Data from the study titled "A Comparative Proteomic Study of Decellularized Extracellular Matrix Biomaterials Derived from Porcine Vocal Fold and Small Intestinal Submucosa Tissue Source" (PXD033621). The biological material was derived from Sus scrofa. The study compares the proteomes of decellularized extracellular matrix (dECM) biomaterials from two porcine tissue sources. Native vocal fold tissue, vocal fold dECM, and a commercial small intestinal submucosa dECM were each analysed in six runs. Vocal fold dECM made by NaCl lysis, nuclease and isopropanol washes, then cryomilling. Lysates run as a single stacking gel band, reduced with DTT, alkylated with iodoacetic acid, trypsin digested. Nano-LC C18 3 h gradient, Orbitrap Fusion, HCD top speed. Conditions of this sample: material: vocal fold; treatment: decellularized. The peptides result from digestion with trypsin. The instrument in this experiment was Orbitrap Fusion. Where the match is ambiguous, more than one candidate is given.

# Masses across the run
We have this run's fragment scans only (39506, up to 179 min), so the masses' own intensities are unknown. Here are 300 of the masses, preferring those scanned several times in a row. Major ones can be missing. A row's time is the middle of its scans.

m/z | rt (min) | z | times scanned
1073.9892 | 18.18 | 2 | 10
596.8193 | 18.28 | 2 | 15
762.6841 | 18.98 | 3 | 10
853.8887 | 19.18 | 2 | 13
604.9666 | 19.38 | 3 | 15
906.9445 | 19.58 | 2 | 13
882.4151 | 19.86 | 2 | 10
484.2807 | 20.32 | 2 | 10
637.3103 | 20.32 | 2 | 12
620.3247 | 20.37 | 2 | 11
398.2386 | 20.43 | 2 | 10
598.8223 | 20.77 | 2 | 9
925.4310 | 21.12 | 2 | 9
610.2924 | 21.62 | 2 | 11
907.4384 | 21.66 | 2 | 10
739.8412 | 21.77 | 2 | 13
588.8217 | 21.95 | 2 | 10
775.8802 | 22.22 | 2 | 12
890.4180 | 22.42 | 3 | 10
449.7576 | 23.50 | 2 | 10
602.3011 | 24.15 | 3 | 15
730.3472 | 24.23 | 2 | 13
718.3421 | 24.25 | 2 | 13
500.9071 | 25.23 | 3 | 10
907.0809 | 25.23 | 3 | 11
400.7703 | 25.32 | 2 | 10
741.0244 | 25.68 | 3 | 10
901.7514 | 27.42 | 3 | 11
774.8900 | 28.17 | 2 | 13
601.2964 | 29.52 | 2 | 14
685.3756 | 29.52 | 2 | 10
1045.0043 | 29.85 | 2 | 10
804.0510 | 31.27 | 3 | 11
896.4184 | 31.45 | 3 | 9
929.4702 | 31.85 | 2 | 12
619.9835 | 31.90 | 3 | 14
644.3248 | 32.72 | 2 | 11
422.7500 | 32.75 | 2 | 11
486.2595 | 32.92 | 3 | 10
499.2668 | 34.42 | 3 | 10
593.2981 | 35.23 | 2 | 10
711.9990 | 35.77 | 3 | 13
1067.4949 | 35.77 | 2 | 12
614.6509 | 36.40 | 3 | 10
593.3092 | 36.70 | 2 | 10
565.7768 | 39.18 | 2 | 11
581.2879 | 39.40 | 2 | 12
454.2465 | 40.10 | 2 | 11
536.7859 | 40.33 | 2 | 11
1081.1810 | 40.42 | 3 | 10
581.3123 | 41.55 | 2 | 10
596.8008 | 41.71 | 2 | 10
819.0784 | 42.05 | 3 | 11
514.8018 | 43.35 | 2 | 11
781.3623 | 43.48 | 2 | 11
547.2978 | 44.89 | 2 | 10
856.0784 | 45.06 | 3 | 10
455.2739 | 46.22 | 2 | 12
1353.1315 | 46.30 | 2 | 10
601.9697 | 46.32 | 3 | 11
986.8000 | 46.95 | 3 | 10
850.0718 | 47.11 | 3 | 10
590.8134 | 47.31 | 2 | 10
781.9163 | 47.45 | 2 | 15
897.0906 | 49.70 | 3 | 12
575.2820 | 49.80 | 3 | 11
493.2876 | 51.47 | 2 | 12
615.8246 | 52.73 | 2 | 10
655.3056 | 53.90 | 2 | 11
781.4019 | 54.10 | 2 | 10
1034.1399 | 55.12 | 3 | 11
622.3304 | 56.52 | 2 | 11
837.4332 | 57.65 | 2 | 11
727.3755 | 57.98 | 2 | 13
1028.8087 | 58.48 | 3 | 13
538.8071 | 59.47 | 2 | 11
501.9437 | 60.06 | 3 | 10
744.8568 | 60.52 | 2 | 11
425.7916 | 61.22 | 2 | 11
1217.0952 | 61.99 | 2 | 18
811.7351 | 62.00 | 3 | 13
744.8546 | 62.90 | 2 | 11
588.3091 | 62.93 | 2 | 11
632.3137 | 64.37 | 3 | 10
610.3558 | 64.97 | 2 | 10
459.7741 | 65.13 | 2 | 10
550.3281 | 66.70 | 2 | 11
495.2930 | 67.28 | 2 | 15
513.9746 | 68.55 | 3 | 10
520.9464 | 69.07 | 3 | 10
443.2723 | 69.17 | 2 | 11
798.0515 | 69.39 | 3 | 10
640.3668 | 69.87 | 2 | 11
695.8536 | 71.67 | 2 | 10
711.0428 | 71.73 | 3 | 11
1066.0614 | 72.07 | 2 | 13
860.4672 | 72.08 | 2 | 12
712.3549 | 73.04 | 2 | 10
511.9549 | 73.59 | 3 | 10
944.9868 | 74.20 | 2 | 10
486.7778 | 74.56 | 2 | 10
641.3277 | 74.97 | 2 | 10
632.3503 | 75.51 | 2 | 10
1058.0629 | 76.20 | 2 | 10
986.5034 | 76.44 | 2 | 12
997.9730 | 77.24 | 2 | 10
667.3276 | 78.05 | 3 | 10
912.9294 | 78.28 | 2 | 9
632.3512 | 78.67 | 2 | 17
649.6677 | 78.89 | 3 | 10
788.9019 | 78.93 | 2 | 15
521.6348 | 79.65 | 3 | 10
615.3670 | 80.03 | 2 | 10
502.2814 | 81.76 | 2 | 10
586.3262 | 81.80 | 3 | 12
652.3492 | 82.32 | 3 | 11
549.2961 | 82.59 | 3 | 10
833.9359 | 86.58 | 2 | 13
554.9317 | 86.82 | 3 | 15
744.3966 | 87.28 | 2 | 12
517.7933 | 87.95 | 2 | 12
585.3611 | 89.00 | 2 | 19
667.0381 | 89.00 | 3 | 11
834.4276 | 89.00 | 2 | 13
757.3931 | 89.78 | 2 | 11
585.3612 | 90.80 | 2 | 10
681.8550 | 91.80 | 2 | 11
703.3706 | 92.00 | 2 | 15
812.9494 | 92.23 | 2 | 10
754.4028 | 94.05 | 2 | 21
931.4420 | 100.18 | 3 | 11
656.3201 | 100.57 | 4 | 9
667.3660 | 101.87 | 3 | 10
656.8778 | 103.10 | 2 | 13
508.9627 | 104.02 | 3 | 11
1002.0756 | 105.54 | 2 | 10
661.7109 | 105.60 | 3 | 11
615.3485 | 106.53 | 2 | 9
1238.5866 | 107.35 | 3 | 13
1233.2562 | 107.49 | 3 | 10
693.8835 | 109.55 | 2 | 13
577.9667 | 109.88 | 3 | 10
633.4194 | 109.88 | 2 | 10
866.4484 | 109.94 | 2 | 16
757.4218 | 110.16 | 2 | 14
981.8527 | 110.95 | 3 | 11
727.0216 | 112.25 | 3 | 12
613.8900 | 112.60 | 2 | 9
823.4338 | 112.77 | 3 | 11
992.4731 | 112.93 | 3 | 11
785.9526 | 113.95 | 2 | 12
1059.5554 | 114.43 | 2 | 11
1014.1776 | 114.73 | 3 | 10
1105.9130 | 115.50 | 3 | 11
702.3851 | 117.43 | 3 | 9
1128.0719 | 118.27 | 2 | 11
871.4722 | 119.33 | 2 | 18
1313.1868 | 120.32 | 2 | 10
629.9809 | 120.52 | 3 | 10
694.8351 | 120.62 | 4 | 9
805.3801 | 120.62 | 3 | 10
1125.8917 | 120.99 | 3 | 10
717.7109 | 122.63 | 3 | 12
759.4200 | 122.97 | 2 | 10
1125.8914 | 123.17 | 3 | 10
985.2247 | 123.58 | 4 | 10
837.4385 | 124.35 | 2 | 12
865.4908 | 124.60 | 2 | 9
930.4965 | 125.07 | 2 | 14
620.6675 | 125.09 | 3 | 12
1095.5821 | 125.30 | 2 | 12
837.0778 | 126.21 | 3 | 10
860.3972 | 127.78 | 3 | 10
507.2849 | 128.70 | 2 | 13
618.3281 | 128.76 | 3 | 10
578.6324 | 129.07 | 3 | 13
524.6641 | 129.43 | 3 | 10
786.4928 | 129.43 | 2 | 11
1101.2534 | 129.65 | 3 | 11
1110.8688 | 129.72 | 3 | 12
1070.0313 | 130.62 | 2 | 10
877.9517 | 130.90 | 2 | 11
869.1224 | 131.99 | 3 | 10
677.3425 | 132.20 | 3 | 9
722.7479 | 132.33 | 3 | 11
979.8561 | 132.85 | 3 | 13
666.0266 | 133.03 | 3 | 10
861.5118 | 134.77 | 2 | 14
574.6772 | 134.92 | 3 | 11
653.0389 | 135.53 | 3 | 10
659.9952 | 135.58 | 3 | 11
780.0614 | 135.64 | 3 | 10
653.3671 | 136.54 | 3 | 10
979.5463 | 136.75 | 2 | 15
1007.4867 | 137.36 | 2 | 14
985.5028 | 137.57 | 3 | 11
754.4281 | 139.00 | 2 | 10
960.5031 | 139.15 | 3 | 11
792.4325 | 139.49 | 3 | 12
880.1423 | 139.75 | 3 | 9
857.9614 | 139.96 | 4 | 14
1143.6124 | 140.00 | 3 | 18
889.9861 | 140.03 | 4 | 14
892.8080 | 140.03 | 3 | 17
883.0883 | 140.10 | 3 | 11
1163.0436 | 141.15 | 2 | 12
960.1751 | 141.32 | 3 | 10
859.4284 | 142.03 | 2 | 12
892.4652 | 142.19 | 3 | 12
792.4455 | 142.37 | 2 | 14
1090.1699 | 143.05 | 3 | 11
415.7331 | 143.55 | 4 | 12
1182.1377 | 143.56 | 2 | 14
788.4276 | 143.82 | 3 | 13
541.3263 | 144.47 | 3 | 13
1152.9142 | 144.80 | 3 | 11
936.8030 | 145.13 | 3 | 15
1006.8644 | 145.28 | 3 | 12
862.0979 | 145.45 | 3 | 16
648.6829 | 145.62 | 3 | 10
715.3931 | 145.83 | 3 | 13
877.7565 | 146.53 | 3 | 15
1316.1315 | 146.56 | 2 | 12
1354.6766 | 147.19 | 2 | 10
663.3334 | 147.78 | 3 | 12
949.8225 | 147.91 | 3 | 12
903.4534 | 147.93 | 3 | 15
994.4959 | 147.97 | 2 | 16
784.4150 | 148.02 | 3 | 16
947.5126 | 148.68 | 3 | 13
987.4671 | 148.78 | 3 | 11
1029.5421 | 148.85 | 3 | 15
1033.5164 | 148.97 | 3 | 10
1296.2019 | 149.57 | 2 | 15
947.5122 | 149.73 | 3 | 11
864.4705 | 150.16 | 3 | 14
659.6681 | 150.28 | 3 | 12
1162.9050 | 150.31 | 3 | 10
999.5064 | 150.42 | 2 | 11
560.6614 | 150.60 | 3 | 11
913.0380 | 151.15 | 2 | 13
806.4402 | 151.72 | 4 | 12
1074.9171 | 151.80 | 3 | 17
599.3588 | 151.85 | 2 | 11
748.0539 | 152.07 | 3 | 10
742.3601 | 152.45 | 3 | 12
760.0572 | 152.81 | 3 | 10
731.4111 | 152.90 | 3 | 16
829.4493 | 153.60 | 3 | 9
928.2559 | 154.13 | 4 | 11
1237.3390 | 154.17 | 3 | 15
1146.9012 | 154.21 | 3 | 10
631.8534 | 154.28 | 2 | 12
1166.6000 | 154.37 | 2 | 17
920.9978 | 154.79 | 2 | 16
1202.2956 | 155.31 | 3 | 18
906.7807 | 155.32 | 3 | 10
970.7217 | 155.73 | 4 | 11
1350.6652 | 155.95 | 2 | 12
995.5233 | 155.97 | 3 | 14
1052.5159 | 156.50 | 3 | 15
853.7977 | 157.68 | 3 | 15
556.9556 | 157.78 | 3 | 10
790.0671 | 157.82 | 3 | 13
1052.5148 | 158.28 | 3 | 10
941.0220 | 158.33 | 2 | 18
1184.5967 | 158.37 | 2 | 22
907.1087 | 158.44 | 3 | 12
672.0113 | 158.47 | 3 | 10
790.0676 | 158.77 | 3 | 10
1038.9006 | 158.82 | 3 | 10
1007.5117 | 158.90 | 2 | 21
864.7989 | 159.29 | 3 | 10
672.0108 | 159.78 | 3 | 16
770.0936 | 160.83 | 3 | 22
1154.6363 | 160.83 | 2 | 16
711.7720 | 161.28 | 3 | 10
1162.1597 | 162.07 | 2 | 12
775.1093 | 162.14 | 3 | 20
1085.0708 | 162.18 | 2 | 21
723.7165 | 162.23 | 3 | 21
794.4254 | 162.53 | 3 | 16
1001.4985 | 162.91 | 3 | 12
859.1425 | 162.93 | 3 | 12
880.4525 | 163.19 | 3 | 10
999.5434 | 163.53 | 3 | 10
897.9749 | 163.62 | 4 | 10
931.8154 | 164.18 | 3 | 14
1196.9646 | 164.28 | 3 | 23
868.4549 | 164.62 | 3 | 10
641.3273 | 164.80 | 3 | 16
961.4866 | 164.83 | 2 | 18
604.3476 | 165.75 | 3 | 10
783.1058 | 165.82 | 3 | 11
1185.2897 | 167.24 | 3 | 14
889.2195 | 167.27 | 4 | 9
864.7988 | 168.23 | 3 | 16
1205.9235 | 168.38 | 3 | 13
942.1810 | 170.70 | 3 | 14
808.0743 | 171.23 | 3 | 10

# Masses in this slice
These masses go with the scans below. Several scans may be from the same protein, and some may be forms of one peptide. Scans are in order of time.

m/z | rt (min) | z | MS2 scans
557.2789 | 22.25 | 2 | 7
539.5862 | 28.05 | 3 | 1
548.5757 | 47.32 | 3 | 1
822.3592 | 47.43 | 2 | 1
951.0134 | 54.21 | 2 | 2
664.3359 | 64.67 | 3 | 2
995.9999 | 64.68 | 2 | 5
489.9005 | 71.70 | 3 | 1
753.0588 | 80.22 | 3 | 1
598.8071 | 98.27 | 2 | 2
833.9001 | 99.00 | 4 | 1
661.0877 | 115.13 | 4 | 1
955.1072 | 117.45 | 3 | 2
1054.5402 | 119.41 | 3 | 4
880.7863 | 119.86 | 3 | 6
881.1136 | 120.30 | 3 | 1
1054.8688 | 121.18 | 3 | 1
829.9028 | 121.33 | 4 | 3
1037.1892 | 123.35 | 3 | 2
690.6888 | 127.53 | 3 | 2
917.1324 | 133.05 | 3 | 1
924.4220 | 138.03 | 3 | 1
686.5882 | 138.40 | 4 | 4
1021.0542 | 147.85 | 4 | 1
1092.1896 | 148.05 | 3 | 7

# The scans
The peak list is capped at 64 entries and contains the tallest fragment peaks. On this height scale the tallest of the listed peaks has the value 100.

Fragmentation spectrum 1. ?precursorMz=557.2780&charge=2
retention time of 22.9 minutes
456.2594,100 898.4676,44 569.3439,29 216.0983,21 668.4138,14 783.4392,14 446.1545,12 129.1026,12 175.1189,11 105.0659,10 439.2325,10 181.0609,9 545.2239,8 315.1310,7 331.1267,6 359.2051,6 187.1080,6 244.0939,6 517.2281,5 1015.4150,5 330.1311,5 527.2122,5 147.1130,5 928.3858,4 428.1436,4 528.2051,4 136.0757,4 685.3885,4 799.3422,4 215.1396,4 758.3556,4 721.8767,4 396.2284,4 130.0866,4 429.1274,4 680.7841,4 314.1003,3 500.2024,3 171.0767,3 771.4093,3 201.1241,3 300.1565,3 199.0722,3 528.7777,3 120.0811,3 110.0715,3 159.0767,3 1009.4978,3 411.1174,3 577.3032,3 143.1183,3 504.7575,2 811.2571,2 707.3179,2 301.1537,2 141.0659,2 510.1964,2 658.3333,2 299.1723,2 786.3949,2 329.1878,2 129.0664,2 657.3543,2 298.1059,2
Fragment matches: 175.1189: y1 | 359.2051: y3 | 456.2594: y4 | 569.3439: y5 | 668.4138: y6 | 783.4392: y7 | 898.4676: y8 | 216.0983: b2 | 331.1267: b3 | 446.1545: b4 | 545.2239: b5 | 439.2325: y4-NH3 | 1009.4978: y9-NH3 | 504.7575: y9-H2O++ | 199.0722: b2-NH3 | 314.1003: b3-NH3 | 428.1436: b4-H2O | 429.1274: b4-NH3 | 527.2122: b5-H2O | 517.2281: a5 | 244.0939: QD internal | 330.1311: DDV internal
Call: SQDDVIPPSR (99%)
From: Collagen alpha-1(XIV) chain (A0A480NIR7)

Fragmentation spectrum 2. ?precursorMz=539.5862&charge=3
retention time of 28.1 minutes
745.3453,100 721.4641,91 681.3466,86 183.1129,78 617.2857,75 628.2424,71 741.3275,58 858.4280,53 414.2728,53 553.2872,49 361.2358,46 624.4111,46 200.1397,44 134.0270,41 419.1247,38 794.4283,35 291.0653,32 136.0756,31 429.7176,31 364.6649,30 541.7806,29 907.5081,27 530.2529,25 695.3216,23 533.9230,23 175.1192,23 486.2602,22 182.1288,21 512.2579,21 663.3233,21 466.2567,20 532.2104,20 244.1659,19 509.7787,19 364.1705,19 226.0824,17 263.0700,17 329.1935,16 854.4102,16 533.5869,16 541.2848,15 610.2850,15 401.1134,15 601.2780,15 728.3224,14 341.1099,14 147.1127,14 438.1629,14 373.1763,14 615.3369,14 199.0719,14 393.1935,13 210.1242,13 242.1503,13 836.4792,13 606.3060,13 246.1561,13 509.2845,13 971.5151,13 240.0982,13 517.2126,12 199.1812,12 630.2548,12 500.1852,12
Fragment matches: 175.1192: y1 | 246.1561: y2 | 393.1935: y3 | 530.2529: y4 | 617.2857: y5 | 745.3453: y6 | 373.1763: y6++ | 858.4280: y7 | 429.7176: y7++ | 971.5151: y8 | 486.2602: y8++ | 695.3216: y11++ | 329.1935: y3-CH4SO | 466.2567: y4-CH4SO | 553.2872: y5-CH4SO | 681.3466: y6-CH4SO | 728.3224: y6-NH3 | 364.1705: y6-H2O++ | 364.6649: y6-NH3++ | 794.4283: y7-CH4SO | 541.2848: y9-H2O++ | 541.7806: y9-NH3++ | 663.3233: y11-CH4SO++ | 210.1242: b2-H2O | 500.1852: b4-H2O | 628.2424: b5-H2O | 741.3275: b6-H2O | 854.4102: b7-H2O | 200.1397: a2 | 533.5869: precursor-H2O+++ | 242.1503: QL internal | 263.0700: C[Carboxymethyl]E-CO internal | 291.0653: C[Carboxymethyl]E internal | 401.1134: C[Carboxymethyl]EQ-H2O internal | 419.1247: C[Carboxymethyl]EQ internal | 532.2104: C[Carboxymethyl]EQL internal | 533.9230: precursor-H2O+++ M+1
Call: QVC[Carboxymethyl]EQLIQSHM[Oxidation]AR (99%)
From: Collagen alpha-1(XIV) chain (A0A480NIR7)

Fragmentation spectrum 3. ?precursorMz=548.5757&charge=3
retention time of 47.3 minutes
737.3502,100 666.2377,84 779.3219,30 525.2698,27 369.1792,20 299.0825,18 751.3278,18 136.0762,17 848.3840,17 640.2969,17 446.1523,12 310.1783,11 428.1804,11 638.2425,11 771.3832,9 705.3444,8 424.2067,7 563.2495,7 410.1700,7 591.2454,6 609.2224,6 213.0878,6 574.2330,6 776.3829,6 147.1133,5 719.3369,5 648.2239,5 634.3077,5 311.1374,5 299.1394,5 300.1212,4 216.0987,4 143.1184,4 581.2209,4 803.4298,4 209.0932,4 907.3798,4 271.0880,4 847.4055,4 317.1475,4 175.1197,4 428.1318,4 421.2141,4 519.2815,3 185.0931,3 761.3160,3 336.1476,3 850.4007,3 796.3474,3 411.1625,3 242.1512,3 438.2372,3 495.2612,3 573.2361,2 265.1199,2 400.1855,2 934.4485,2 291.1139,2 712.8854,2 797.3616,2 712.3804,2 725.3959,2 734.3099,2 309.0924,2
Fragment matches: 147.1133: y1 | 310.1783: y2 | 438.2372: y3 | 525.2698: y4 | 640.2969: y5 | 737.3502: y6 | 369.1792: y6++ | 299.0825: b2 | 446.1523: b3 | 666.2377: b5 | 779.3219: b6 | 907.3798: b7 | 421.2141: y3-NH3 | 719.3369: y6-H2O | 847.4055: y7-H2O | 848.3840: y7-NH3 | 424.2067: y7-H2O++ | 648.2239: b5-H2O | 761.3160: b6-H2O | 271.0880: a2 | 638.2425: a5 | 751.3278: a6 | 185.0931: PD-CO internal | 213.0878: PD internal | 216.0987: SQ internal | 242.1512: LQ internal | 300.1212: PDS internal | 309.0924: C[Carboxymethyl]F internal | 428.1804: QPDS internal | 591.2454: PDSQY internal | 136.0762: imm(Y)
Call: HC[Carboxymethyl]FYGLQPDSQYK (99%)
From: Collagen alpha-1(XIV) chain (A0A480NIR7)

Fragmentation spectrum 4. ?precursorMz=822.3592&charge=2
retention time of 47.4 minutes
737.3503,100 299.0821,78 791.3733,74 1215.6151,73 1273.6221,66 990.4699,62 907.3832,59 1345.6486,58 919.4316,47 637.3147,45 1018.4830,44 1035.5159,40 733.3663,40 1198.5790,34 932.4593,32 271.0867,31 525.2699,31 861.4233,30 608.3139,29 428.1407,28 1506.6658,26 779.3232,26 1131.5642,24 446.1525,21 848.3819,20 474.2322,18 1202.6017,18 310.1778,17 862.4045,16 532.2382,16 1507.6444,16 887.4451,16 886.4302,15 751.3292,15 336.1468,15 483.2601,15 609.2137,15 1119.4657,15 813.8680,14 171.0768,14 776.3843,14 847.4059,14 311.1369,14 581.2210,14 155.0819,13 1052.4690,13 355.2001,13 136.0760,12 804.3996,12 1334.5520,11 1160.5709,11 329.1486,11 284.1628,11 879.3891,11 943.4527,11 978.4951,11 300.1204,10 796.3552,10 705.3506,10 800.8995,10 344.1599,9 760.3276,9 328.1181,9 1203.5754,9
Same neutral mass as scan 3, in a different charge state and at about the same time. Recurring here: that scan's b2, b3, b6, b7, y2, y4 and y6.
Fragment matches: 310.1778: y2 | 525.2699: y4 | 737.3503: y6 | 978.4951: y8 | 1035.5159: y9 | 1198.5790: y10 | 1345.6486: y11 | 1506.6658: y12 | 299.0821: b2 | 446.1525: b3 | 609.2137: b4 | 779.3232: b6 | 907.3832: b7 | 1119.4657: b9 | 1334.5520: b11 | 847.4059: y7-H2O | 848.3819: y7-NH3 | 1018.4830: y9-NH3 | 428.1407: b3-H2O | 271.0867: a2 | 581.2210: a4 | 751.3292: a6 | 879.3891: a7 | 300.1204: PDS internal | 136.0760: imm(Y)
Call: HC[Carboxymethyl]FYGLQPDSQYK (99%)
From: Collagen alpha-1(XIV) chain (A0A480NIR7)
Probably mixed in: EAQLALGNAAADATEAK, 2+, precursor 822.41. Ions: 329.1486: b3 | 776.3843: y8 | 1131.5642: y12 | 1202.6017: y13

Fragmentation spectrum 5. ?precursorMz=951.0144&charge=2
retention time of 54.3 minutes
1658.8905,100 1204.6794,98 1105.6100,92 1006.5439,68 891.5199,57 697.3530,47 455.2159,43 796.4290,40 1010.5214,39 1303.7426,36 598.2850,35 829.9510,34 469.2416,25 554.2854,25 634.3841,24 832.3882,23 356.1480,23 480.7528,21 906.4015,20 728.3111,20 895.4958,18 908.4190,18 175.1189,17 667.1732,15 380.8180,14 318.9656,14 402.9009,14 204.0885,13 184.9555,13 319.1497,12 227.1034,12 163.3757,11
Fragment matches: 634.3841: y6 | 891.5199: y9 | 1006.5439: y10 | 1105.6100: y11 | 1204.6794: y12 | 1303.7426: y13 | 1658.8905: y16 | 829.9510: y16++ | 469.2416: b5 | 598.2850: b6 | 697.3530: b7 | 796.4290: b8 | 895.4958: b9 | 1010.5214: b10 | 227.1034: PE internal | 356.1480: PEE internal | 455.2159: PEEV internal | 554.2854: PEEVV internal
Call: GGKPEEVVVDGSISSTVLK (90%)
From: Collagen alpha-1(XIV) chain (A0A480NIR7)

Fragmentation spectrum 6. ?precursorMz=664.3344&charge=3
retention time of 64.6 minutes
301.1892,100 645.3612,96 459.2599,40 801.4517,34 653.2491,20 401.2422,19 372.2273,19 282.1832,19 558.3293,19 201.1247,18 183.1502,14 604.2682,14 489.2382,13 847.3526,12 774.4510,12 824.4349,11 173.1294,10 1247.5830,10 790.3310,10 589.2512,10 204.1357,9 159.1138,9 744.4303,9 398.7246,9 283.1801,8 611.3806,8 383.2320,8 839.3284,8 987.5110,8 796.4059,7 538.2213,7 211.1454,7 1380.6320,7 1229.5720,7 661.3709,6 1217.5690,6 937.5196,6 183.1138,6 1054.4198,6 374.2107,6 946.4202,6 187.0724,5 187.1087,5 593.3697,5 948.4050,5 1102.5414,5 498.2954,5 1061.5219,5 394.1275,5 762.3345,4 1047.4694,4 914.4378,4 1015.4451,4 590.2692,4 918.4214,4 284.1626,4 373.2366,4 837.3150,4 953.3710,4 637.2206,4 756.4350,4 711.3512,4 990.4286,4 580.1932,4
Fragment matches: 204.1357: y2 | 301.1892: y3 | 372.2273: y4 | 459.2599: y5 | 558.3293: y6 | 645.3612: y7 | 744.4303: y8 | 801.4517: y9 | 987.5110: y11 | 1102.5414: y12 | 1217.5690: y13 | 1380.6320: y14 | 201.1247: b2 | 401.2422: b4 | 498.2954: b5 | 611.3806: b6 | 774.4510: b7 | 1061.5219: b10 | 1247.5830: b12 | 187.1087: y2-NH3 | 283.1801: y3-H2O | 284.1626: y3-NH3 | 183.1138: b2-H2O | 282.1832: b3-H2O | 383.2320: b4-H2O | 593.3697: b6-H2O | 756.4350: b7-H2O | 1229.5720: b12-H2O | 173.1294: a2 | 183.1502: PI-CO internal | 187.0724: GE internal | 211.1454: PI internal | 374.2107: PIY internal | 394.1275: YDD internal | 489.2382: PIYD internal | 604.2682: PIYDD internal
Call: VTVTPIYDDGEGVSVSAPGK (99%)
From: Collagen alpha-1(XIV) chain (A0A480NIR7)

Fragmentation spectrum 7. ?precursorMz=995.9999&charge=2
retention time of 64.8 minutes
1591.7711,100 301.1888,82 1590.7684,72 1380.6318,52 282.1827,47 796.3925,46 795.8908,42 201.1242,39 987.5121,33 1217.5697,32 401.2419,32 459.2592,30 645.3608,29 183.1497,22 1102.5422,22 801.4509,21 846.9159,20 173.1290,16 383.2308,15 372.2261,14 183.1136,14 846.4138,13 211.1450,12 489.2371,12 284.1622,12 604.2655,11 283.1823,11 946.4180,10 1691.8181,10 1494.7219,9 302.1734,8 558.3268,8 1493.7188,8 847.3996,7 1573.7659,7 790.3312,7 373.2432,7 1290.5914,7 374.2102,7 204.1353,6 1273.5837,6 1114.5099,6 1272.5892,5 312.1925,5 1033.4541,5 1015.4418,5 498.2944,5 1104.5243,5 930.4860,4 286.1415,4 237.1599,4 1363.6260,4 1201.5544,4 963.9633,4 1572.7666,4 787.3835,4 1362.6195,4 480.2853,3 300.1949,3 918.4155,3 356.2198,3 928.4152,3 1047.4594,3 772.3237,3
Same neutral mass as scan 6, at another charge and at about the same time. Shared peaks include that scan's y5, y6, y7, y9, y11, y12, y13 and y14.
Fragment matches: 204.1353: y2 | 301.1888: y3 | 372.2261: y4 | 459.2592: y5 | 558.3268: y6 | 645.3608: y7 | 801.4509: y9 | 930.4860: y10 | 987.5121: y11 | 1102.5422: y12 | 1217.5697: y13 | 1380.6318: y14 | 1493.7188: y15 | 1590.7684: y16 | 795.8908: y16++ | 1691.8181: y17 | 846.4138: y17++ | 201.1242: b2 | 300.1949: b3 | 401.2419: b4 | 498.2944: b5 | 284.1622: y3-NH3 | 1362.6195: y14-H2O | 1572.7666: y16-H2O | 787.3835: y16-NH3++ | 183.1136: b2-H2O | 282.1827: b3-H2O | 383.2308: b4-H2O | 480.2853: b5-H2O | 173.1290: a2 | 373.2432: a4 | 183.1497: PI-CO internal | 211.1450: PI internal | 286.1415: EGV internal | 302.1734: TVT internal | 312.1925: TPI internal | 374.2102: PIY internal | 489.2371: PIYD internal | 604.2655: PIYDD internal | 796.3925: y16++ M+1 | 846.9159: y17++ M+1 | 1363.6260: y14-H2O M+1 | 1494.7219: y15 M+1 | 1591.7711: y16 M+1
Call: VTVTPIYDDGEGVSVSAPGK (99%)
From: Collagen alpha-1(XIV) chain (A0A480NIR7)

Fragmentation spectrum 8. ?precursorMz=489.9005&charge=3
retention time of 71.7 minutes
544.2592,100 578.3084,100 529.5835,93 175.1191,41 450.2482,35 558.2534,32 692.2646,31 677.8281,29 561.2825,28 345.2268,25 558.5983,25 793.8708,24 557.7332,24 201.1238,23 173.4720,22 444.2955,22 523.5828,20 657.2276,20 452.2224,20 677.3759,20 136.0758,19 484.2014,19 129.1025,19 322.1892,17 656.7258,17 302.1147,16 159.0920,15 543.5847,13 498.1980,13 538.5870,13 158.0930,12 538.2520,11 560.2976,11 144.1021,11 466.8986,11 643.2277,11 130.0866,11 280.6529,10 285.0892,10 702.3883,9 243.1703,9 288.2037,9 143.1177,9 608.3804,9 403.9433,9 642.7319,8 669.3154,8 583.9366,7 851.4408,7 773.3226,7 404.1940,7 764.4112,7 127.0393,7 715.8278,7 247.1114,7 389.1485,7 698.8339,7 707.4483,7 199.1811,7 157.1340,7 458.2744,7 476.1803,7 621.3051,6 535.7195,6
Fragment matches: 175.1191: y1 | 322.1892: y2 | 450.2482: y3 | 578.3084: y4 | 677.3759: y5 | 764.4112: y6 | 851.4408: y7 | 302.1147: b2 | 158.0930: y1-NH3 | 560.2976: y4-H2O | 561.2825: y4-NH3 | 404.1940: QQF internal | 159.0920: imm(W)
Call: WDISDSSVQQFR (99%)
From: Collagen alpha-1(XIV) chain (A0A480NIR7)

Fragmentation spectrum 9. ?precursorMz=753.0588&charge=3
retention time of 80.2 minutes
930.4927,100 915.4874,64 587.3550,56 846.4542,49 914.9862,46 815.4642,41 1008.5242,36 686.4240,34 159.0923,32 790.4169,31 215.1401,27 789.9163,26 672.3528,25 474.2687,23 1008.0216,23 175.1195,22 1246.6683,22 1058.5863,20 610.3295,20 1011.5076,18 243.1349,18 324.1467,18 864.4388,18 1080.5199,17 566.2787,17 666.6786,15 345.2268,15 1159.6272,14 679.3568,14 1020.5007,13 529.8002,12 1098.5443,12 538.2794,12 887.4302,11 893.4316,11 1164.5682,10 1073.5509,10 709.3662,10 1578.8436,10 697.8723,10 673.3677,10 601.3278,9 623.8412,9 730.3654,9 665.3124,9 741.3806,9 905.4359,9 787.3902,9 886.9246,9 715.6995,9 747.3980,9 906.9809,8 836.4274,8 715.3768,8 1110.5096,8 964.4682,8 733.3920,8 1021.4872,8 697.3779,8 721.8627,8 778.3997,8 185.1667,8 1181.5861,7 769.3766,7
Fragment matches: 175.1195: y1 | 345.2268: y3 | 474.2687: y4 | 587.3550: y5 | 686.4240: y6 | 815.4642: y7 | 930.4927: y8 | 1058.5863: y9 | 529.8002: y9++ | 1159.6272: y10 | 1246.6683: y11 | 623.8412: y11++ | 697.3779: y12++ | 789.9163: y14++ | 846.4542: y15++ | 914.9862: y16++ | 610.3295: y16+++ | 1008.0216: y17++ | 672.3528: y17+++ | 243.1349: b2 | 566.2787: b4 | 679.3568: b5 | 864.4388: b7 | 1011.5076: b8 | 1098.5443: b9 | 721.8627: b12++ | 1080.5199: b9-H2O | 1181.5861: b10-H2O | 215.1401: a2 | 538.2794: a4 | 324.1467: WH internal | 159.0923: imm(W) | 790.4169: y14++ M+1 | 915.4874: y16++ M+1 | 1008.5242: y17++ M+1
Call: IEWHLNAFSTKDEVIEAVR (99%)
From: Collagen alpha-1(XIV) chain (A0A480NIR7)

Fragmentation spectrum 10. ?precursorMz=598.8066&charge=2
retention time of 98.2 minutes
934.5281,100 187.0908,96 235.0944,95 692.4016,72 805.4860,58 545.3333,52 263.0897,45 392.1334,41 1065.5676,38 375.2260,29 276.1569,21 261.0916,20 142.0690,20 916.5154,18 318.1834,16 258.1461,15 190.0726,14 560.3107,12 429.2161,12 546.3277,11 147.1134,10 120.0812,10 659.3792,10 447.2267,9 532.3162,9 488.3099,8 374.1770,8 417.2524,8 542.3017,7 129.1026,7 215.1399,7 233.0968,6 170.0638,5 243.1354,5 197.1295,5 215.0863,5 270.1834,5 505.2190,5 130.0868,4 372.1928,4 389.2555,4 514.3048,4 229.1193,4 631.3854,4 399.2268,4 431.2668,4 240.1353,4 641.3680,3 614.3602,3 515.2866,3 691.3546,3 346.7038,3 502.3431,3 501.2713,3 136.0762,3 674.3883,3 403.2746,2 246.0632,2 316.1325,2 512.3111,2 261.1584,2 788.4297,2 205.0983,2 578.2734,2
Fragment matches: 147.1134: y1 | 276.1569: y2 | 375.2260: y3 | 488.3099: y4 | 545.3333: y5 | 692.4016: y6 | 346.7038: y6++ | 805.4860: y7 | 934.5281: y8 | 1065.5676: y9 | 263.0897: b2 | 392.1334: b3 | 505.2190: b4 | 129.1026: y1-H2O | 130.0868: y1-NH3 | 258.1461: y2-H2O | 674.3883: y6-H2O | 916.5154: y8-H2O | 235.0944: a2 | 205.0983: FG internal | 215.1399: EL-CO internal | 229.1193: VE internal | 233.0968: ME-CO internal | 243.1354: EL internal | 261.0916: ME internal | 270.1834: GLV internal | 318.1834: LFG internal | 374.1770: MEL internal | 399.2268: GLVE internal | 417.2524: FGLV internal | 431.2668: LFGL internal | 447.2267: ELFG internal | 120.0812: imm(F)
Call: MMELFGLVEK (99%)
From: Collagen alpha-1(XIV) chain (A0A480NIR7)

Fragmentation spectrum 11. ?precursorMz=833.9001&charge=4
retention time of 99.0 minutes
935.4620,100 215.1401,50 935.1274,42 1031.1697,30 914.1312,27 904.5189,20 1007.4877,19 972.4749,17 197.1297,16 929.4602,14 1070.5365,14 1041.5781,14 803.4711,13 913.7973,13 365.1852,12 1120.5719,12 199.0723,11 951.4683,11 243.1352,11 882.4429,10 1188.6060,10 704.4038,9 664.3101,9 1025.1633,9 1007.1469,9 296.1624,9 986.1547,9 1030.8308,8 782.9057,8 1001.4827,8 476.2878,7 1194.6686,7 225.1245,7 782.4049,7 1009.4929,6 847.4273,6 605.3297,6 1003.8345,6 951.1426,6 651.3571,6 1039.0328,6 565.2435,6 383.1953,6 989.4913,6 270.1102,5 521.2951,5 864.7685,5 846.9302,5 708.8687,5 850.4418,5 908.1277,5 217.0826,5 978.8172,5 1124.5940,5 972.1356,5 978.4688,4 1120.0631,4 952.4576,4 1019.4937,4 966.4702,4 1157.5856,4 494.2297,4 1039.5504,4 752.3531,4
Fragment matches: 476.2878: y4 | 605.3297: y5 | 704.4038: y6 | 803.4711: y7 | 904.5189: y8 | 1041.5781: y9 | 521.2951: y9++ | 1188.6060: y10 | 651.3571: y11++ | 708.8687: y12++ | 782.4049: y13++ | 846.9302: y14++ | 882.4429: y15++ | 1070.5365: y18++ | 1120.0631: y19++ | 935.1274: y24+++ | 1007.1469: y26+++ | 1030.8308: y27+++ | 243.1352: b2 | 850.4418: y15-CH4SO++ | 225.1245: b2-H2O | 296.1624: b3-H2O | 383.1953: b4-H2O | 215.1401: a2 | 565.2435: PDNTH internal | 664.3101: PDNTHV internal | 782.9057: y13++ M+1 | 847.4273: y14++ M+1 | 935.4620: y24+++ M+1 | 1007.4877: y26+++ M+1 | 1031.1697: y27+++ M+1
Call: EIASEPDNTHVYNVAEFDLM[Oxidation]HTVVESLTR (99%)
From: Collagen alpha-1(XIV) chain (A0A480NIR7)

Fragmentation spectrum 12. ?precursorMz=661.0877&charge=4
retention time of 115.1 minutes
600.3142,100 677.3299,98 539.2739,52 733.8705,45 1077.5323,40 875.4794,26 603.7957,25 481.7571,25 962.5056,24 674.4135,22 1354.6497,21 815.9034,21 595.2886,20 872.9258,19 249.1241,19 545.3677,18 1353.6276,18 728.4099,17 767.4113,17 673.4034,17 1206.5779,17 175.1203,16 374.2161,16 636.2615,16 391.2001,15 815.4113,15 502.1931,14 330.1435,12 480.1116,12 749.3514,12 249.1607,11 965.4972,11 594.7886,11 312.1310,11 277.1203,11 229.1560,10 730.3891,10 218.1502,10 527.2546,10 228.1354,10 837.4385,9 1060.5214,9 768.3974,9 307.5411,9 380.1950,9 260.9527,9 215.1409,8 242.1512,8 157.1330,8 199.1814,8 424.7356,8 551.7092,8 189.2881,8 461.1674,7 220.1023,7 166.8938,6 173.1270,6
Fragment matches: 175.1203: y1 | 374.2161: y4 | 600.3142: y6 | 728.4099: y7 | 875.4794: y8 | 962.5056: y9 | 481.7571: y9++ | 1077.5323: y10 | 539.2739: y10++ | 1206.5779: y11 | 603.7957: y11++ | 677.3299: y12++ | 733.8705: y13++ | 815.4113: y14++ | 330.1435: b4 | 1060.5214: y10-NH3 | 594.7886: y11-H2O++ | 595.2886: y11-NH3++ | 312.1310: b4-H2O | 527.2546: b6-NH3 | 767.4113: b9-H2O | 768.3974: b9-NH3 | 215.1409: TL internal | 228.1354: LN internal | 242.1512: GLA internal | 249.1241: FE-CO internal | 277.1203: FE internal | 391.2001: LNY internal
Call: GGNTLTGLALNYIFEN[Deamidated]SFKPEAGAR (99%)
From: Collagen alpha-1(XIV) chain (A0A480NIR7)

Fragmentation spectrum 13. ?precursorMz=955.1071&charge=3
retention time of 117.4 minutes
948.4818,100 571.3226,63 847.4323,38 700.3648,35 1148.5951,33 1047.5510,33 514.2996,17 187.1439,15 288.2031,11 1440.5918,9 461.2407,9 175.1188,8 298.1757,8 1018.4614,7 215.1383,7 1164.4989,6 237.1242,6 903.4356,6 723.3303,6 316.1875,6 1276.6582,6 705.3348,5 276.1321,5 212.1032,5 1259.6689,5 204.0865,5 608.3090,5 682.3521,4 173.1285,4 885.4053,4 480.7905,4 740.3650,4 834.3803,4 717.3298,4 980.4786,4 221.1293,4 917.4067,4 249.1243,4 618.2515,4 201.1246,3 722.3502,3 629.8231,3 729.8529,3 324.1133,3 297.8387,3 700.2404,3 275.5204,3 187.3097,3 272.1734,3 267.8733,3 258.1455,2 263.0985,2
Fragment matches: 175.1188: y1 | 288.2031: y2 | 514.2996: y4 | 571.3226: y5 | 700.3648: y6 | 847.4323: y7 | 948.4818: y8 | 1047.5510: y9 | 1148.5951: y10 | 1276.6582: y11 | 215.1383: b2 | 316.1875: b3 | 740.3650: b6 | 903.4356: b7 | 1018.4614: b8 | 1440.5918: b12 | 682.3521: y6-H2O | 629.8231: y11-H2O++ | 298.1757: b3-H2O | 461.2407: b4-H2O | 608.3090: b5-H2O | 722.3502: b6-H2O | 723.3303: b6-NH3 | 885.4053: b7-H2O | 1164.4989: b9-NH3 | 187.1439: a2 | 173.1285: TV-CO internal | 201.1246: TV internal | 221.1293: TF-CO internal | 249.1243: TF internal
Call: TLTYFNYDYSGDFQTVTFEGPEIR (99%)
From: Collagen alpha-1(XIV) chain (A0A480NIR7)

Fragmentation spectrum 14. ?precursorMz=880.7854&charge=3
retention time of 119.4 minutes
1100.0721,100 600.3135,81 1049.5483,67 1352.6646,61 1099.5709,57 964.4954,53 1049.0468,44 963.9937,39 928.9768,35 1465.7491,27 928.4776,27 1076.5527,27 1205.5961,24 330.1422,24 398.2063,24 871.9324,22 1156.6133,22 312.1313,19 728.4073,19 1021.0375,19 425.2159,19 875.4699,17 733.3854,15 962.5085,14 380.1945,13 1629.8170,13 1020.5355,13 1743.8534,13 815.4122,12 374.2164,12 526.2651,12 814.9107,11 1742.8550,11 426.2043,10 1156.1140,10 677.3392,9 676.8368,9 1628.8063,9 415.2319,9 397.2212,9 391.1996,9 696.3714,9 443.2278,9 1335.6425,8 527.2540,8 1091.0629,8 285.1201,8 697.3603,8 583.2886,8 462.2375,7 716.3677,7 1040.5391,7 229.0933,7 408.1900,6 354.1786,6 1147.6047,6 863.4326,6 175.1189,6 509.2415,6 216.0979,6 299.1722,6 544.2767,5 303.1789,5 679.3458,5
Against scan 12, the neutral mass is about 0.99 Da lighter. The peaks in common include scan 12's b4, y1, y4, y6, y7, y8 and y9. Shifted by that mass, divided by the ion's charge: scan 12's y10 to 1076.5527, y11 to 1205.5961, y12++ to 676.8368, y13++ to 733.3854, y14++ to 814.9107.
Fragment matches: 175.1189: y1 | 303.1789: y3 | 374.2164: y4 | 600.3135: y6 | 728.4073: y7 | 875.4699: y8 | 962.5085: y9 | 1076.5527: y10 | 1205.5961: y11 | 1352.6646: y12 | 676.8368: y12++ | 1465.7491: y13 | 733.3854: y13++ | 1628.8063: y14 | 814.9107: y14++ | 1742.8550: y15 | 871.9324: y15++ | 928.4776: y16++ | 963.9937: y17++ | 1020.5355: y18++ | 1049.0468: y19++ | 1099.5709: y20++ | 1156.1140: y21++ | 229.0933: b3 | 330.1422: b4 | 443.2278: b5 | 544.2767: b6 | 1335.6425: y12-NH3 | 1040.5391: y19-NH3++ | 1091.0629: y20-NH3++ | 1147.6047: y21-NH3++ | 312.1313: b4-H2O | 425.2159: b5-H2O | 426.2043: b5-NH3 | 526.2651: b6-H2O | 527.2540: b6-NH3 | 583.2886: b7-H2O | 696.3714: b8-H2O | 697.3603: b8-NH3 | 415.2319: a5 | 216.0979: NT internal | 299.1722: ALN internal | 391.1996: LNY internal | 462.2375: ALNY internal | 677.3392: y12++ M+1 | 815.4122: y14++ M+1 | 928.9768: y16++ M+1 | 964.4954: y17++ M+1 | 1021.0375: y18++ M+1 | 1049.5483: y19++ M+1 | 1100.0721: y20++ M+1 | 1156.6133: y21++ M+1 | 1629.8170: y14 M+1 | 1743.8534: y15 M+1
Call: GGNTLTGLALNYIFENSFKPEAGAR (99%)
From: Collagen alpha-1(XIV) chain (A0A480NIR7)

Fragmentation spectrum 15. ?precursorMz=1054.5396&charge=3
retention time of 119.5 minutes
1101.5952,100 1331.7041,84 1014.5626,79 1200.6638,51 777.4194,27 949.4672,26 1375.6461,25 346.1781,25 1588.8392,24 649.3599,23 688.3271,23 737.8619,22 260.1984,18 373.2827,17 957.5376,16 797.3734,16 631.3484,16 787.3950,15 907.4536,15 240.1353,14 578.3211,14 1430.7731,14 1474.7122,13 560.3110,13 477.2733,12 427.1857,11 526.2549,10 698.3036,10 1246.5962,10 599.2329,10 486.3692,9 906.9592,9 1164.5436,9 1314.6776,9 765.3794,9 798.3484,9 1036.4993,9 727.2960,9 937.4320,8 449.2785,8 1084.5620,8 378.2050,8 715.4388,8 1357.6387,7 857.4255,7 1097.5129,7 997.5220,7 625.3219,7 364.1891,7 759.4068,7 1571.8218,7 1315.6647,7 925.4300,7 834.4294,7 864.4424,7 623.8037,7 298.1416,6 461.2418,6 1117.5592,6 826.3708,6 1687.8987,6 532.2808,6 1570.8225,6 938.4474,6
Fragment matches: 260.1984: y2 | 373.2827: y3 | 486.3692: y4 | 715.4388: y6 | 957.5376: y8 | 1014.5626: y9 | 1101.5952: y10 | 1200.6638: y11 | 1331.7041: y12 | 1430.7731: y13 | 1588.8392: y15 | 1687.8987: y16 | 364.1891: b3 | 477.2733: b4 | 578.3211: b5 | 649.3599: b6 | 777.4194: b7 | 949.4672: b9 | 1117.5592: b11 | 1246.5962: b12 | 1375.6461: b13 | 1474.7122: b14 | 1084.5620: y10-NH3 | 1314.6776: y12-NH3 | 1570.8225: y15-H2O | 1571.8218: y15-NH3 | 346.1781: b3-H2O | 560.3110: b5-H2O | 631.3484: b6-H2O | 759.4068: b7-H2O | 1357.6387: b13-H2O | 449.2785: a4 | 298.1416: PAE internal | 378.2050: TYL internal | 427.1857: PAEE internal | 526.2549: PAEEV internal | 625.3219: PAEEVV internal
Call: VTYLTAQGDPAEEVVGTVMVSGNQNDLLLK (99%)
From: Collagen alpha-1(XIV) chain (A0A480NIR7)

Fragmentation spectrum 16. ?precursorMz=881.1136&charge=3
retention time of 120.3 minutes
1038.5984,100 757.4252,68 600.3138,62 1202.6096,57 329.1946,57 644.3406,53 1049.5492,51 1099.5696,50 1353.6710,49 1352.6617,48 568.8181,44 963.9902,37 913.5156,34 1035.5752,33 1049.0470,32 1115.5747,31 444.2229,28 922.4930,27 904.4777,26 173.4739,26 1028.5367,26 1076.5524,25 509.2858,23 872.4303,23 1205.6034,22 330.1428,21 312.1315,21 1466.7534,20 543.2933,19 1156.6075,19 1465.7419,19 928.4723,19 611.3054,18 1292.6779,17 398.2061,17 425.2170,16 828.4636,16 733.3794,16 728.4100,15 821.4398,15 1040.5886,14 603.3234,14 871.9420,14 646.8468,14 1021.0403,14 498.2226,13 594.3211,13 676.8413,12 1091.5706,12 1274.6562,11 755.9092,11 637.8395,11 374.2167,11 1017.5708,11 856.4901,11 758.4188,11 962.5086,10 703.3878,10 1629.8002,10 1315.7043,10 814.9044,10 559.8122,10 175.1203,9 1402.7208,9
Fragment matches: 175.1203: y1 | 374.2167: y4 | 600.3138: y6 | 728.4100: y7 | 962.5086: y9 | 1076.5524: y10 | 1205.6034: y11 | 1352.6617: y12 | 676.8413: y12++ | 1465.7419: y13 | 733.3794: y13++ | 814.9044: y14++ | 871.9420: y15++ | 928.4723: y16++ | 963.9902: y17++ | 1049.0470: y19++ | 1099.5696: y20++ | 330.1428: b4 | 1021.0403: b19++ | 312.1315: b4-H2O | 425.2170: b5-H2O | 1049.5492: y19++ M+1 | 1353.6710: y12 M+1 | 1466.7534: y13 M+1
Call: GGNTLTGLALNYIFENSFKPEAGAR selected as M+1 (70%)
From: Collagen alpha-1(XIV) chain (A0A480NIR7), if the peptide is right

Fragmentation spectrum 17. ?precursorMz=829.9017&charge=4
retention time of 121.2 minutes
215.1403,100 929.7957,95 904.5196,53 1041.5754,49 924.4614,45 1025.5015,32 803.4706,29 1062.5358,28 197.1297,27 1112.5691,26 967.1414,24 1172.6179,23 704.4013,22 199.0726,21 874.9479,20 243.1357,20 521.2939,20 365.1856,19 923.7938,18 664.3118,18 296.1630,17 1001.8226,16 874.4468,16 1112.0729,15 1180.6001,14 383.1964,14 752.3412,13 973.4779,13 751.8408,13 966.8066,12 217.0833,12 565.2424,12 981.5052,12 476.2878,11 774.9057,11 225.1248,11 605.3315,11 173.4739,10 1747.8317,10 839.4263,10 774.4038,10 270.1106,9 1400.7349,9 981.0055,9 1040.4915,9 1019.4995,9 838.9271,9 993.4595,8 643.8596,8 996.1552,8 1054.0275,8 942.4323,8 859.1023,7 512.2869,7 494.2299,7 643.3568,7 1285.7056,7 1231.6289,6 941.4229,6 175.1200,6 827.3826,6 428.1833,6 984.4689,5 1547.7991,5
Against scan 11, this peptide measures about 15.99 Da lighter. The peaks in common include that scan's b2, y4, y5, y6, y7, y8, y9 and y9++. Moved by the same mass, divided by the ion's charge: scan 11's y10 to 1172.6179, y11++ to 643.3568, y13++ to 774.4038, y14++ to 838.9271, y15++ to 874.4468.
Fragment matches: 175.1200: y1 | 476.2878: y4 | 605.3315: y5 | 704.4013: y6 | 803.4706: y7 | 904.5196: y8 | 1041.5754: y9 | 521.2939: y9++ | 1172.6179: y10 | 1285.7056: y11 | 643.3568: y11++ | 1400.7349: y12 | 1547.7991: y13 | 774.4038: y13++ | 838.9271: y14++ | 874.4468: y15++ | 981.0055: y17++ | 1062.5358: y18++ | 1112.0729: y19++ | 1180.6001: y20++ | 859.1023: y22+++ | 929.7957: y24+++ | 1001.8226: y26+++ | 1025.5015: y27+++ | 243.1357: b2 | 512.2869: y9-H2O++ | 1054.0275: y18-NH3++ | 225.1248: b2-H2O | 296.1630: b3-H2O | 383.1964: b4-H2O | 215.1403: a2 | 199.0726: SE-H2O internal | 217.0833: SE internal | 428.1833: PDNT internal | 565.2424: PDNTH internal | 664.3118: PDNTHV internal | 643.8596: y11++ M+1 | 774.9057: y13++ M+1 | 839.4263: y14++ M+1 | 874.9479: y15++ M+1 | 981.5052: y17++ M+1 | 1112.5691: y19++ M+1
Call: EIASEPDNTHVYNVAEFDLMHTVVESLTR (99%)
From: Collagen alpha-1(XIV) chain (A0A480NIR7)

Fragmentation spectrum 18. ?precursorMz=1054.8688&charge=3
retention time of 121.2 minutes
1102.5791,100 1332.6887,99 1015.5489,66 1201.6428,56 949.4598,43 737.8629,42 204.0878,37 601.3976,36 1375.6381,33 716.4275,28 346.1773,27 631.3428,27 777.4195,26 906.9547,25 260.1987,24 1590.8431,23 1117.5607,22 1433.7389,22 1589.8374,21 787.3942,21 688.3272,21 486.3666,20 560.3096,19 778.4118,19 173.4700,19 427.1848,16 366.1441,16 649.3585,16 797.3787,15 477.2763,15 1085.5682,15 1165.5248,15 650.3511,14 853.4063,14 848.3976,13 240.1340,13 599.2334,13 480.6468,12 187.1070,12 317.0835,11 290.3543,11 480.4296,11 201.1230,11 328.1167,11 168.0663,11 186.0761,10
Relative to scan 15, the neutral mass is about 0.99 Da heavier. Recurring here: that scan's b4, b6, b7, b9, b11, b13, y2 and y4. Shifted by that mass: scan 15's y6 to 716.4275, y9 to 1015.5489, y10 to 1102.5791, y11 to 1201.6428, y12 to 1332.6887.
Fragment matches: 260.1987: y2 | 486.3666: y4 | 601.3976: y5 | 716.4275: y6 | 1015.5489: y9 | 1102.5791: y10 | 1201.6428: y11 | 1332.6887: y12 | 1589.8374: y15 | 201.1230: b2 | 477.2763: b4 | 649.3585: b6 | 777.4195: b7 | 949.4598: b9 | 1117.5607: b11 | 1375.6381: b13 | 1085.5682: y10-NH3 | 346.1773: b3-H2O | 560.3096: b5-H2O | 631.3428: b6-H2O | 187.1070: VS internal | 427.1848: PAEE internal | 1590.8431: y15 M+1
Call: VTYLTAQGDPAEEVVGTVMVSGNQN[Deamidated]DLLLK (95%)
From: Collagen alpha-1(XIV) chain (A0A480NIR7)

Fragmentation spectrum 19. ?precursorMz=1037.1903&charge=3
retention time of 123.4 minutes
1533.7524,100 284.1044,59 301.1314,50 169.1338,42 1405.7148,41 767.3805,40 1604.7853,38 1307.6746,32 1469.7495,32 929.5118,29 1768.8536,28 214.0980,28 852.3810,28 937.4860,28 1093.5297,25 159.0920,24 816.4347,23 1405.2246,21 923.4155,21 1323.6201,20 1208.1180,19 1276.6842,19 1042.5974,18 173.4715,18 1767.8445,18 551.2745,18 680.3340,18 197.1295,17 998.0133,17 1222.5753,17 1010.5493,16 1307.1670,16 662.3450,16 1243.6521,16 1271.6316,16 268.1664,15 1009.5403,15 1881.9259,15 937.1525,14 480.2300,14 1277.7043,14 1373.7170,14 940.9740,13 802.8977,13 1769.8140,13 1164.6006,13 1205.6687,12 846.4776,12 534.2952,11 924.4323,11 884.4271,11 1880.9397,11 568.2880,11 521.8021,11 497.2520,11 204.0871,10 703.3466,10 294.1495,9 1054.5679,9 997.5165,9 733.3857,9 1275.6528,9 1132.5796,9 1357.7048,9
Fragment matches: 294.1495: y2 | 680.3340: y5 | 852.3810: y7 | 923.4155: y8 | 1093.5297: y10 | 1222.5753: y11 | 1323.6201: y12 | 1533.7524: y14 | 767.3805: y14++ | 1604.7853: y15 | 802.8977: y15++ | 1767.8445: y16 | 884.4271: y16++ | 1880.9397: y17 | 940.9740: y17++ | 997.5165: y18++ | 1307.1670: y25++ | 1405.2246: y27++ | 937.1525: y27+++ | 301.1314: b2 | 497.2520: b4 | 568.2880: b5 | 1469.7495: y14-CH4SO | 284.1044: b2-NH3 | 480.2300: b4-NH3 | 169.1338: PV-CO internal | 197.1295: PV internal | 268.1664: PVA internal | 159.0920: imm(W) | 937.4860: y27+++ M+1 | 998.0133: y18++ M+1 | 1307.6746: y25++ M+1 | 1405.7148: y27++ M+1 | 1768.8536: y16 M+1
Call: WNPVAGASGYLILYAPLTEGLAGDEKEM[Oxidation]K (99%)
From: Collagen alpha-1(XIV) chain (A0A480NIR7)

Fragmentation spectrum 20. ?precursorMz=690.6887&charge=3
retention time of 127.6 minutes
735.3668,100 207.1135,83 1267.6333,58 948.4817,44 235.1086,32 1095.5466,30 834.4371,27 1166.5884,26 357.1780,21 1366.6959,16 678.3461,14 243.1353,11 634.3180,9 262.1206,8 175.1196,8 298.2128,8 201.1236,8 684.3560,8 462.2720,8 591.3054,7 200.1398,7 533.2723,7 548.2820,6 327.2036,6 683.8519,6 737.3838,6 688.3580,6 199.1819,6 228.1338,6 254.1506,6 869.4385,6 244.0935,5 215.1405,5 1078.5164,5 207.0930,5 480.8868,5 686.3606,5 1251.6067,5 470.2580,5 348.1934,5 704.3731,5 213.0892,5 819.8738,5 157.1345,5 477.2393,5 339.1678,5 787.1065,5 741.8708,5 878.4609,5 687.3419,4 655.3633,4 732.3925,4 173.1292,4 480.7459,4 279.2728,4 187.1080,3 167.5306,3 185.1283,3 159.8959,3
Fragment matches: 175.1196: y1 | 462.2720: y3 | 591.3054: y4 | 678.3461: y5 | 735.3668: y6 | 834.4371: y7 | 948.4817: y8 | 1095.5466: y9 | 548.2820: y9++ | 1166.5884: y10 | 1267.6333: y11 | 634.3180: y11++ | 1366.6959: y12 | 683.8519: y12++ | 235.1086: b2 | 348.1934: b3 | 477.2393: b4 | 704.3731: b6 | 1078.5164: y9-NH3 | 686.3606: b6-H2O | 687.3419: b6-NH3 | 207.1135: a2 | 173.1292: VT-CO internal | 200.1398: NL-CO internal | 201.1236: VT internal | 215.1405: LE-CO internal | 228.1338: NL internal | 243.1353: LE internal | 244.0935: EN internal | 262.1206: FN internal | 327.2036: NLV internal | 339.1678: LEN-H2O internal | 357.1780: LEN internal | 684.3560: y12++ M+1
Call: SFLENLVTAFNVGSEK[Carboxymethyl]TR (75%)
From: Collagen alpha-1(XIV) chain (A0A480NIR7), if the peptide is right

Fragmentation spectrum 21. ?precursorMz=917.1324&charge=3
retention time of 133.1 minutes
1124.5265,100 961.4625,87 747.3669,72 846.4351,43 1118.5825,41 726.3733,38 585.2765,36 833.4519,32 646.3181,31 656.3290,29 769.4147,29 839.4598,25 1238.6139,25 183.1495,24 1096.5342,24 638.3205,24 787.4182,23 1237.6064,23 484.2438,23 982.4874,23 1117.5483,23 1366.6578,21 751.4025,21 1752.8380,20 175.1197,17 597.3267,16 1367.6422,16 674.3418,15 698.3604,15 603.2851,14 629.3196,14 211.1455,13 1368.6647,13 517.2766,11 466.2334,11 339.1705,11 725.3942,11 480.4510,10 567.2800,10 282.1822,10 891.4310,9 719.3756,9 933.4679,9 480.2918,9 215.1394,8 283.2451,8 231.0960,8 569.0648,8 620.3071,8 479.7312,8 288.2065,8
Fragment matches: 175.1197: y1 | 288.2065: y2 | 517.2766: y4 | 646.3181: y5 | 747.3669: y6 | 846.4351: y7 | 961.4625: y8 | 1124.5265: y9 | 1237.6064: y10 | 1366.6578: y11 | 1752.8380: y15 | 933.4679: y16++ | 674.3418: b7 | 787.4182: b8 | 656.3290: b7-H2O | 769.4147: b8-H2O | 183.1495: LP-CO internal | 211.1455: LP internal | 215.1394: TL internal | 282.1822: ALP internal | 484.2438: PIASD internal | 597.3267: PIASDL internal | 1238.6139: y10 M+1
Call: GTETTLALPIASDLELYDVTENS[Formyl]LR (85%)
From: Collagen alpha-1(XIV) chain (A0A480NIR7)

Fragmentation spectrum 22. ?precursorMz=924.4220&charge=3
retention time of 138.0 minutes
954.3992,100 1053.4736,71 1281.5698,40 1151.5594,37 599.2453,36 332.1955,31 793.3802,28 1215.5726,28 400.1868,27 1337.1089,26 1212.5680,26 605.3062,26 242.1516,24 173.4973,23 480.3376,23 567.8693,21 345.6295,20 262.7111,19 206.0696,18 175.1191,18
Fragment matches: 332.1955: y3 | 605.3062: y5 | 793.3802: y7 | 954.3992: y8 | 1053.4736: y9 | 1281.5698: y11 | 599.2453: b7 | 1212.5680: b12 | 242.1516: QL internal
Call: GPN[Deamidated]GNSAPFQLQMFDIVC[Carboxymethyl]STSWANK (70%); else GPNGN[Deamidated]SAPFQLQMFDIVC[Carboxymethyl]STSWANK (15%)
From: Collagen alpha-1(XIV) chain (A0A480NIR7)

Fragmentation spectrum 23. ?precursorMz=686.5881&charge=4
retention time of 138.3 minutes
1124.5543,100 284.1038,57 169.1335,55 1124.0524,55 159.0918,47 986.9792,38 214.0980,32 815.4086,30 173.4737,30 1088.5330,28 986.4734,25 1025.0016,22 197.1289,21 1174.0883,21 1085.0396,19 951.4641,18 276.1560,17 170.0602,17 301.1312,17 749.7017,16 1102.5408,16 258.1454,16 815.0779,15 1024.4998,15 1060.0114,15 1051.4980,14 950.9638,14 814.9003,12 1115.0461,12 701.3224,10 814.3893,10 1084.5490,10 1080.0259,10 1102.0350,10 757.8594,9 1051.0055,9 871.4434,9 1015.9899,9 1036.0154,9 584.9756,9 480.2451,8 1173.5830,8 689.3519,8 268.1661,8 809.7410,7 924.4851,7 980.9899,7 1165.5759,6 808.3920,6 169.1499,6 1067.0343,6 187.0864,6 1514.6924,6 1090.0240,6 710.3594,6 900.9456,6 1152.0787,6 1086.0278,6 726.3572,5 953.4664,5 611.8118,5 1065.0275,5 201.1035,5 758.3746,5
Fragment matches: 276.1560: y2 | 689.3519: y7 | 701.3224: y13++ | 1514.6924: y14 | 757.8594: y14++ | 814.3893: y15++ | 980.9899: y18++ | 1024.4998: y19++ | 1060.0114: y20++ | 1088.5330: y21++ | 1124.0524: y22++ | 1173.5830: y23++ | 301.1312: b2 | 258.1454: y2-H2O | 187.0864: y3-H2O++ | 1015.9899: y19-NH3++ | 1051.0055: y20-H2O++ | 1051.4980: y20-NH3++ | 1080.0259: y21-NH3++ | 1115.0461: y22-H2O++ | 284.1038: b2-NH3 | 268.1661: PVA internal | 159.0918: imm(W) | 1025.0016: y19++ M+1 | 1124.5543: y22++ M+1 | 1174.0883: y23++ M+1
Call: WNPVAGASGYLILYAPLTEGLAGDEK with a calcium ion in place of two protons (+37.947 Da); the site is not settled (40%)
From: Collagen alpha-1(XIV) chain (A0A480NIR7), if the peptide is right

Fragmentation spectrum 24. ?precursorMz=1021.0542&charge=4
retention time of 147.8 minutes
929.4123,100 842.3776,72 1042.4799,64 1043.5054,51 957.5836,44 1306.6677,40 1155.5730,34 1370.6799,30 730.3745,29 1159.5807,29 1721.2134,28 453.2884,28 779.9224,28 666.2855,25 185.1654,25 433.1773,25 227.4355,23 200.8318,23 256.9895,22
Fragment matches: 842.3776: y7 | 929.4123: y8 | 1042.4799: y9 | 1155.5730: y10 | 1370.6799: y12 | 957.5836: b9 | 1306.6677: y12-CH4SO | 185.1654: a2
Call: IVYKPVSVAGPTLETFVGANINTILITNLLSGM[Oxidation]DYNVK (60%)
From: Collagen alpha-1(XIV) chain (A0A480NIR7), if the peptide is right

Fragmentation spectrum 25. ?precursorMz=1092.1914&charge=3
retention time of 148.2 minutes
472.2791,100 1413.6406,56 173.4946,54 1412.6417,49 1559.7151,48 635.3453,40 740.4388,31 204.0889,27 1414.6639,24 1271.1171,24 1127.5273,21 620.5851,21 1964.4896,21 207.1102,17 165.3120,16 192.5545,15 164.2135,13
Fragment matches: 472.2791: y4 | 635.3453: y5 | 1127.5273: y9 | 1412.6417: y13 | 1559.7151: y14 | 207.1102: a2 | 1413.6406: y13 M+1
Call: AYAADIANQLATDAVQVFGGNGFN[Deamidated]TEYPVEK (35%); else AYAADIANQLATDAVQVFGGN[Deamidated]GFNTEYPVEK (20%)
These differ only in where the modification sits.
From: Medium-chain specific acyl-CoA dehydrogenase, mitochondrial (ACADM, P41367), if the peptide is right

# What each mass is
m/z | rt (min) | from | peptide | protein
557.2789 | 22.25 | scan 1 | SQDDVIPPSR | Collagen alpha-1(XIV) chain (A0A480NIR7)
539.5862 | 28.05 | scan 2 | QVC[Carboxymethyl]EQLIQSHM[Oxidation]AR | Collagen alpha-1(XIV) chain (A0A480NIR7)
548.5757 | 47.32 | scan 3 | HC[Carboxymethyl]FYGLQPDSQYK | Collagen alpha-1(XIV) chain (A0A480NIR7)
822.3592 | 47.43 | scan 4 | HC[Carboxymethyl]FYGLQPDSQYK | Collagen alpha-1(XIV) chain (A0A480NIR7)
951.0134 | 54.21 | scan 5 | GGKPEEVVVDGSISSTVLK | Collagen alpha-1(XIV) chain (A0A480NIR7)
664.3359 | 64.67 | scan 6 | VTVTPIYDDGEGVSVSAPGK | Collagen alpha-1(XIV) chain (A0A480NIR7)
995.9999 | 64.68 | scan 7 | VTVTPIYDDGEGVSVSAPGK | Collagen alpha-1(XIV) chain (A0A480NIR7)
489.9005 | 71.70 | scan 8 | WDISDSSVQQFR | Collagen alpha-1(XIV) chain (A0A480NIR7)
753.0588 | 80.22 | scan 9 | IEWHLNAFSTKDEVIEAVR | Collagen alpha-1(XIV) chain (A0A480NIR7)
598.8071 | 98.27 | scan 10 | MMELFGLVEK | Collagen alpha-1(XIV) chain (A0A480NIR7)
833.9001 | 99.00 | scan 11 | EIASEPDNTHVYNVAEFDLM[Oxidation]HTVVESLTR | Collagen alpha-1(XIV) chain (A0A480NIR7)
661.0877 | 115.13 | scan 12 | GGNTLTGLALNYIFEN[Deamidated]SFKPEAGAR | Collagen alpha-1(XIV) chain (A0A480NIR7)
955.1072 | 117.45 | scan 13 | TLTYFNYDYSGDFQTVTFEGPEIR | Collagen alpha-1(XIV) chain (A0A480NIR7)
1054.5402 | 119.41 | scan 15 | VTYLTAQGDPAEEVVGTVMVSGNQNDLLLK | Collagen alpha-1(XIV) chain (A0A480NIR7)
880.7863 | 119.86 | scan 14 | GGNTLTGLALNYIFENSFKPEAGAR | Collagen alpha-1(XIV) chain (A0A480NIR7)
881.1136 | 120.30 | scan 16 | GGNTLTGLALNYIFENSFKPEAGAR selected as M+1 (uncertain) | Collagen alpha-1(XIV) chain (A0A480NIR7), if the peptide is right
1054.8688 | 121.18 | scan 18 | VTYLTAQGDPAEEVVGTVMVSGNQN[Deamidated]DLLLK | Collagen alpha-1(XIV) chain (A0A480NIR7)
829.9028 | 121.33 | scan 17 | EIASEPDNTHVYNVAEFDLMHTVVESLTR | Collagen alpha-1(XIV) chain (A0A480NIR7)
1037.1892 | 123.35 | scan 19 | WNPVAGASGYLILYAPLTEGLAGDEKEM[Oxidation]K | Collagen alpha-1(XIV) chain (A0A480NIR7)
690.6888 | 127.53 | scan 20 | SFLENLVTAFNVGSEK[Carboxymethyl]TR (uncertain) | Collagen alpha-1(XIV) chain (A0A480NIR7), if the peptide is right
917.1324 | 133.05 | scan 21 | GTETTLALPIASDLELYDVTENS[Formyl]LR | Collagen alpha-1(XIV) chain (A0A480NIR7)
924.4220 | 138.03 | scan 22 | GPN[Deamidated]GNSAPFQLQMFDIVC[Carboxymethyl]STSWANK (uncertain) | Collagen alpha-1(XIV) chain (A0A480NIR7)
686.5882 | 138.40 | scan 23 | WNPVAGASGYLILYAPLTEGLAGDEK plus a calcium ion in place of two protons (+37.947 Da), site not determined (only a guess) | Collagen alpha-1(XIV) chain (A0A480NIR7), if the peptide is right
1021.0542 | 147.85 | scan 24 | IVYKPVSVAGPTLETFVGANINTILITNLLSGM[Oxidation]DYNVK (uncertain) | Collagen alpha-1(XIV) chain (A0A480NIR7), if the peptide is right
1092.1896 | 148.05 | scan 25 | AYAADIANQLATDAVQVFGGNGFN[Deamidated]TEYPVEK (only a guess) | ACADM, if the peptide is right

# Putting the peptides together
- Scans 1, 2, 3, 4, 5, 6, 7, 8, 9, 10, 11, 12, 13, 14, 15, 17, 18, 19, 21 and 22: 15 peptides of Collagen alpha-1(XIV) chain (A0A480NIR7). These scans cover residues 208-226, 232-256, 271-280, 304-332, 392-410, 436-460, 463-491, 755-796, 806-825, 972-984, 1232-1241, 1327-1350, 1405-1429 and 1622-1634 of its 1796 residues. Scans 16, 20, 23 and 24 may belong here too.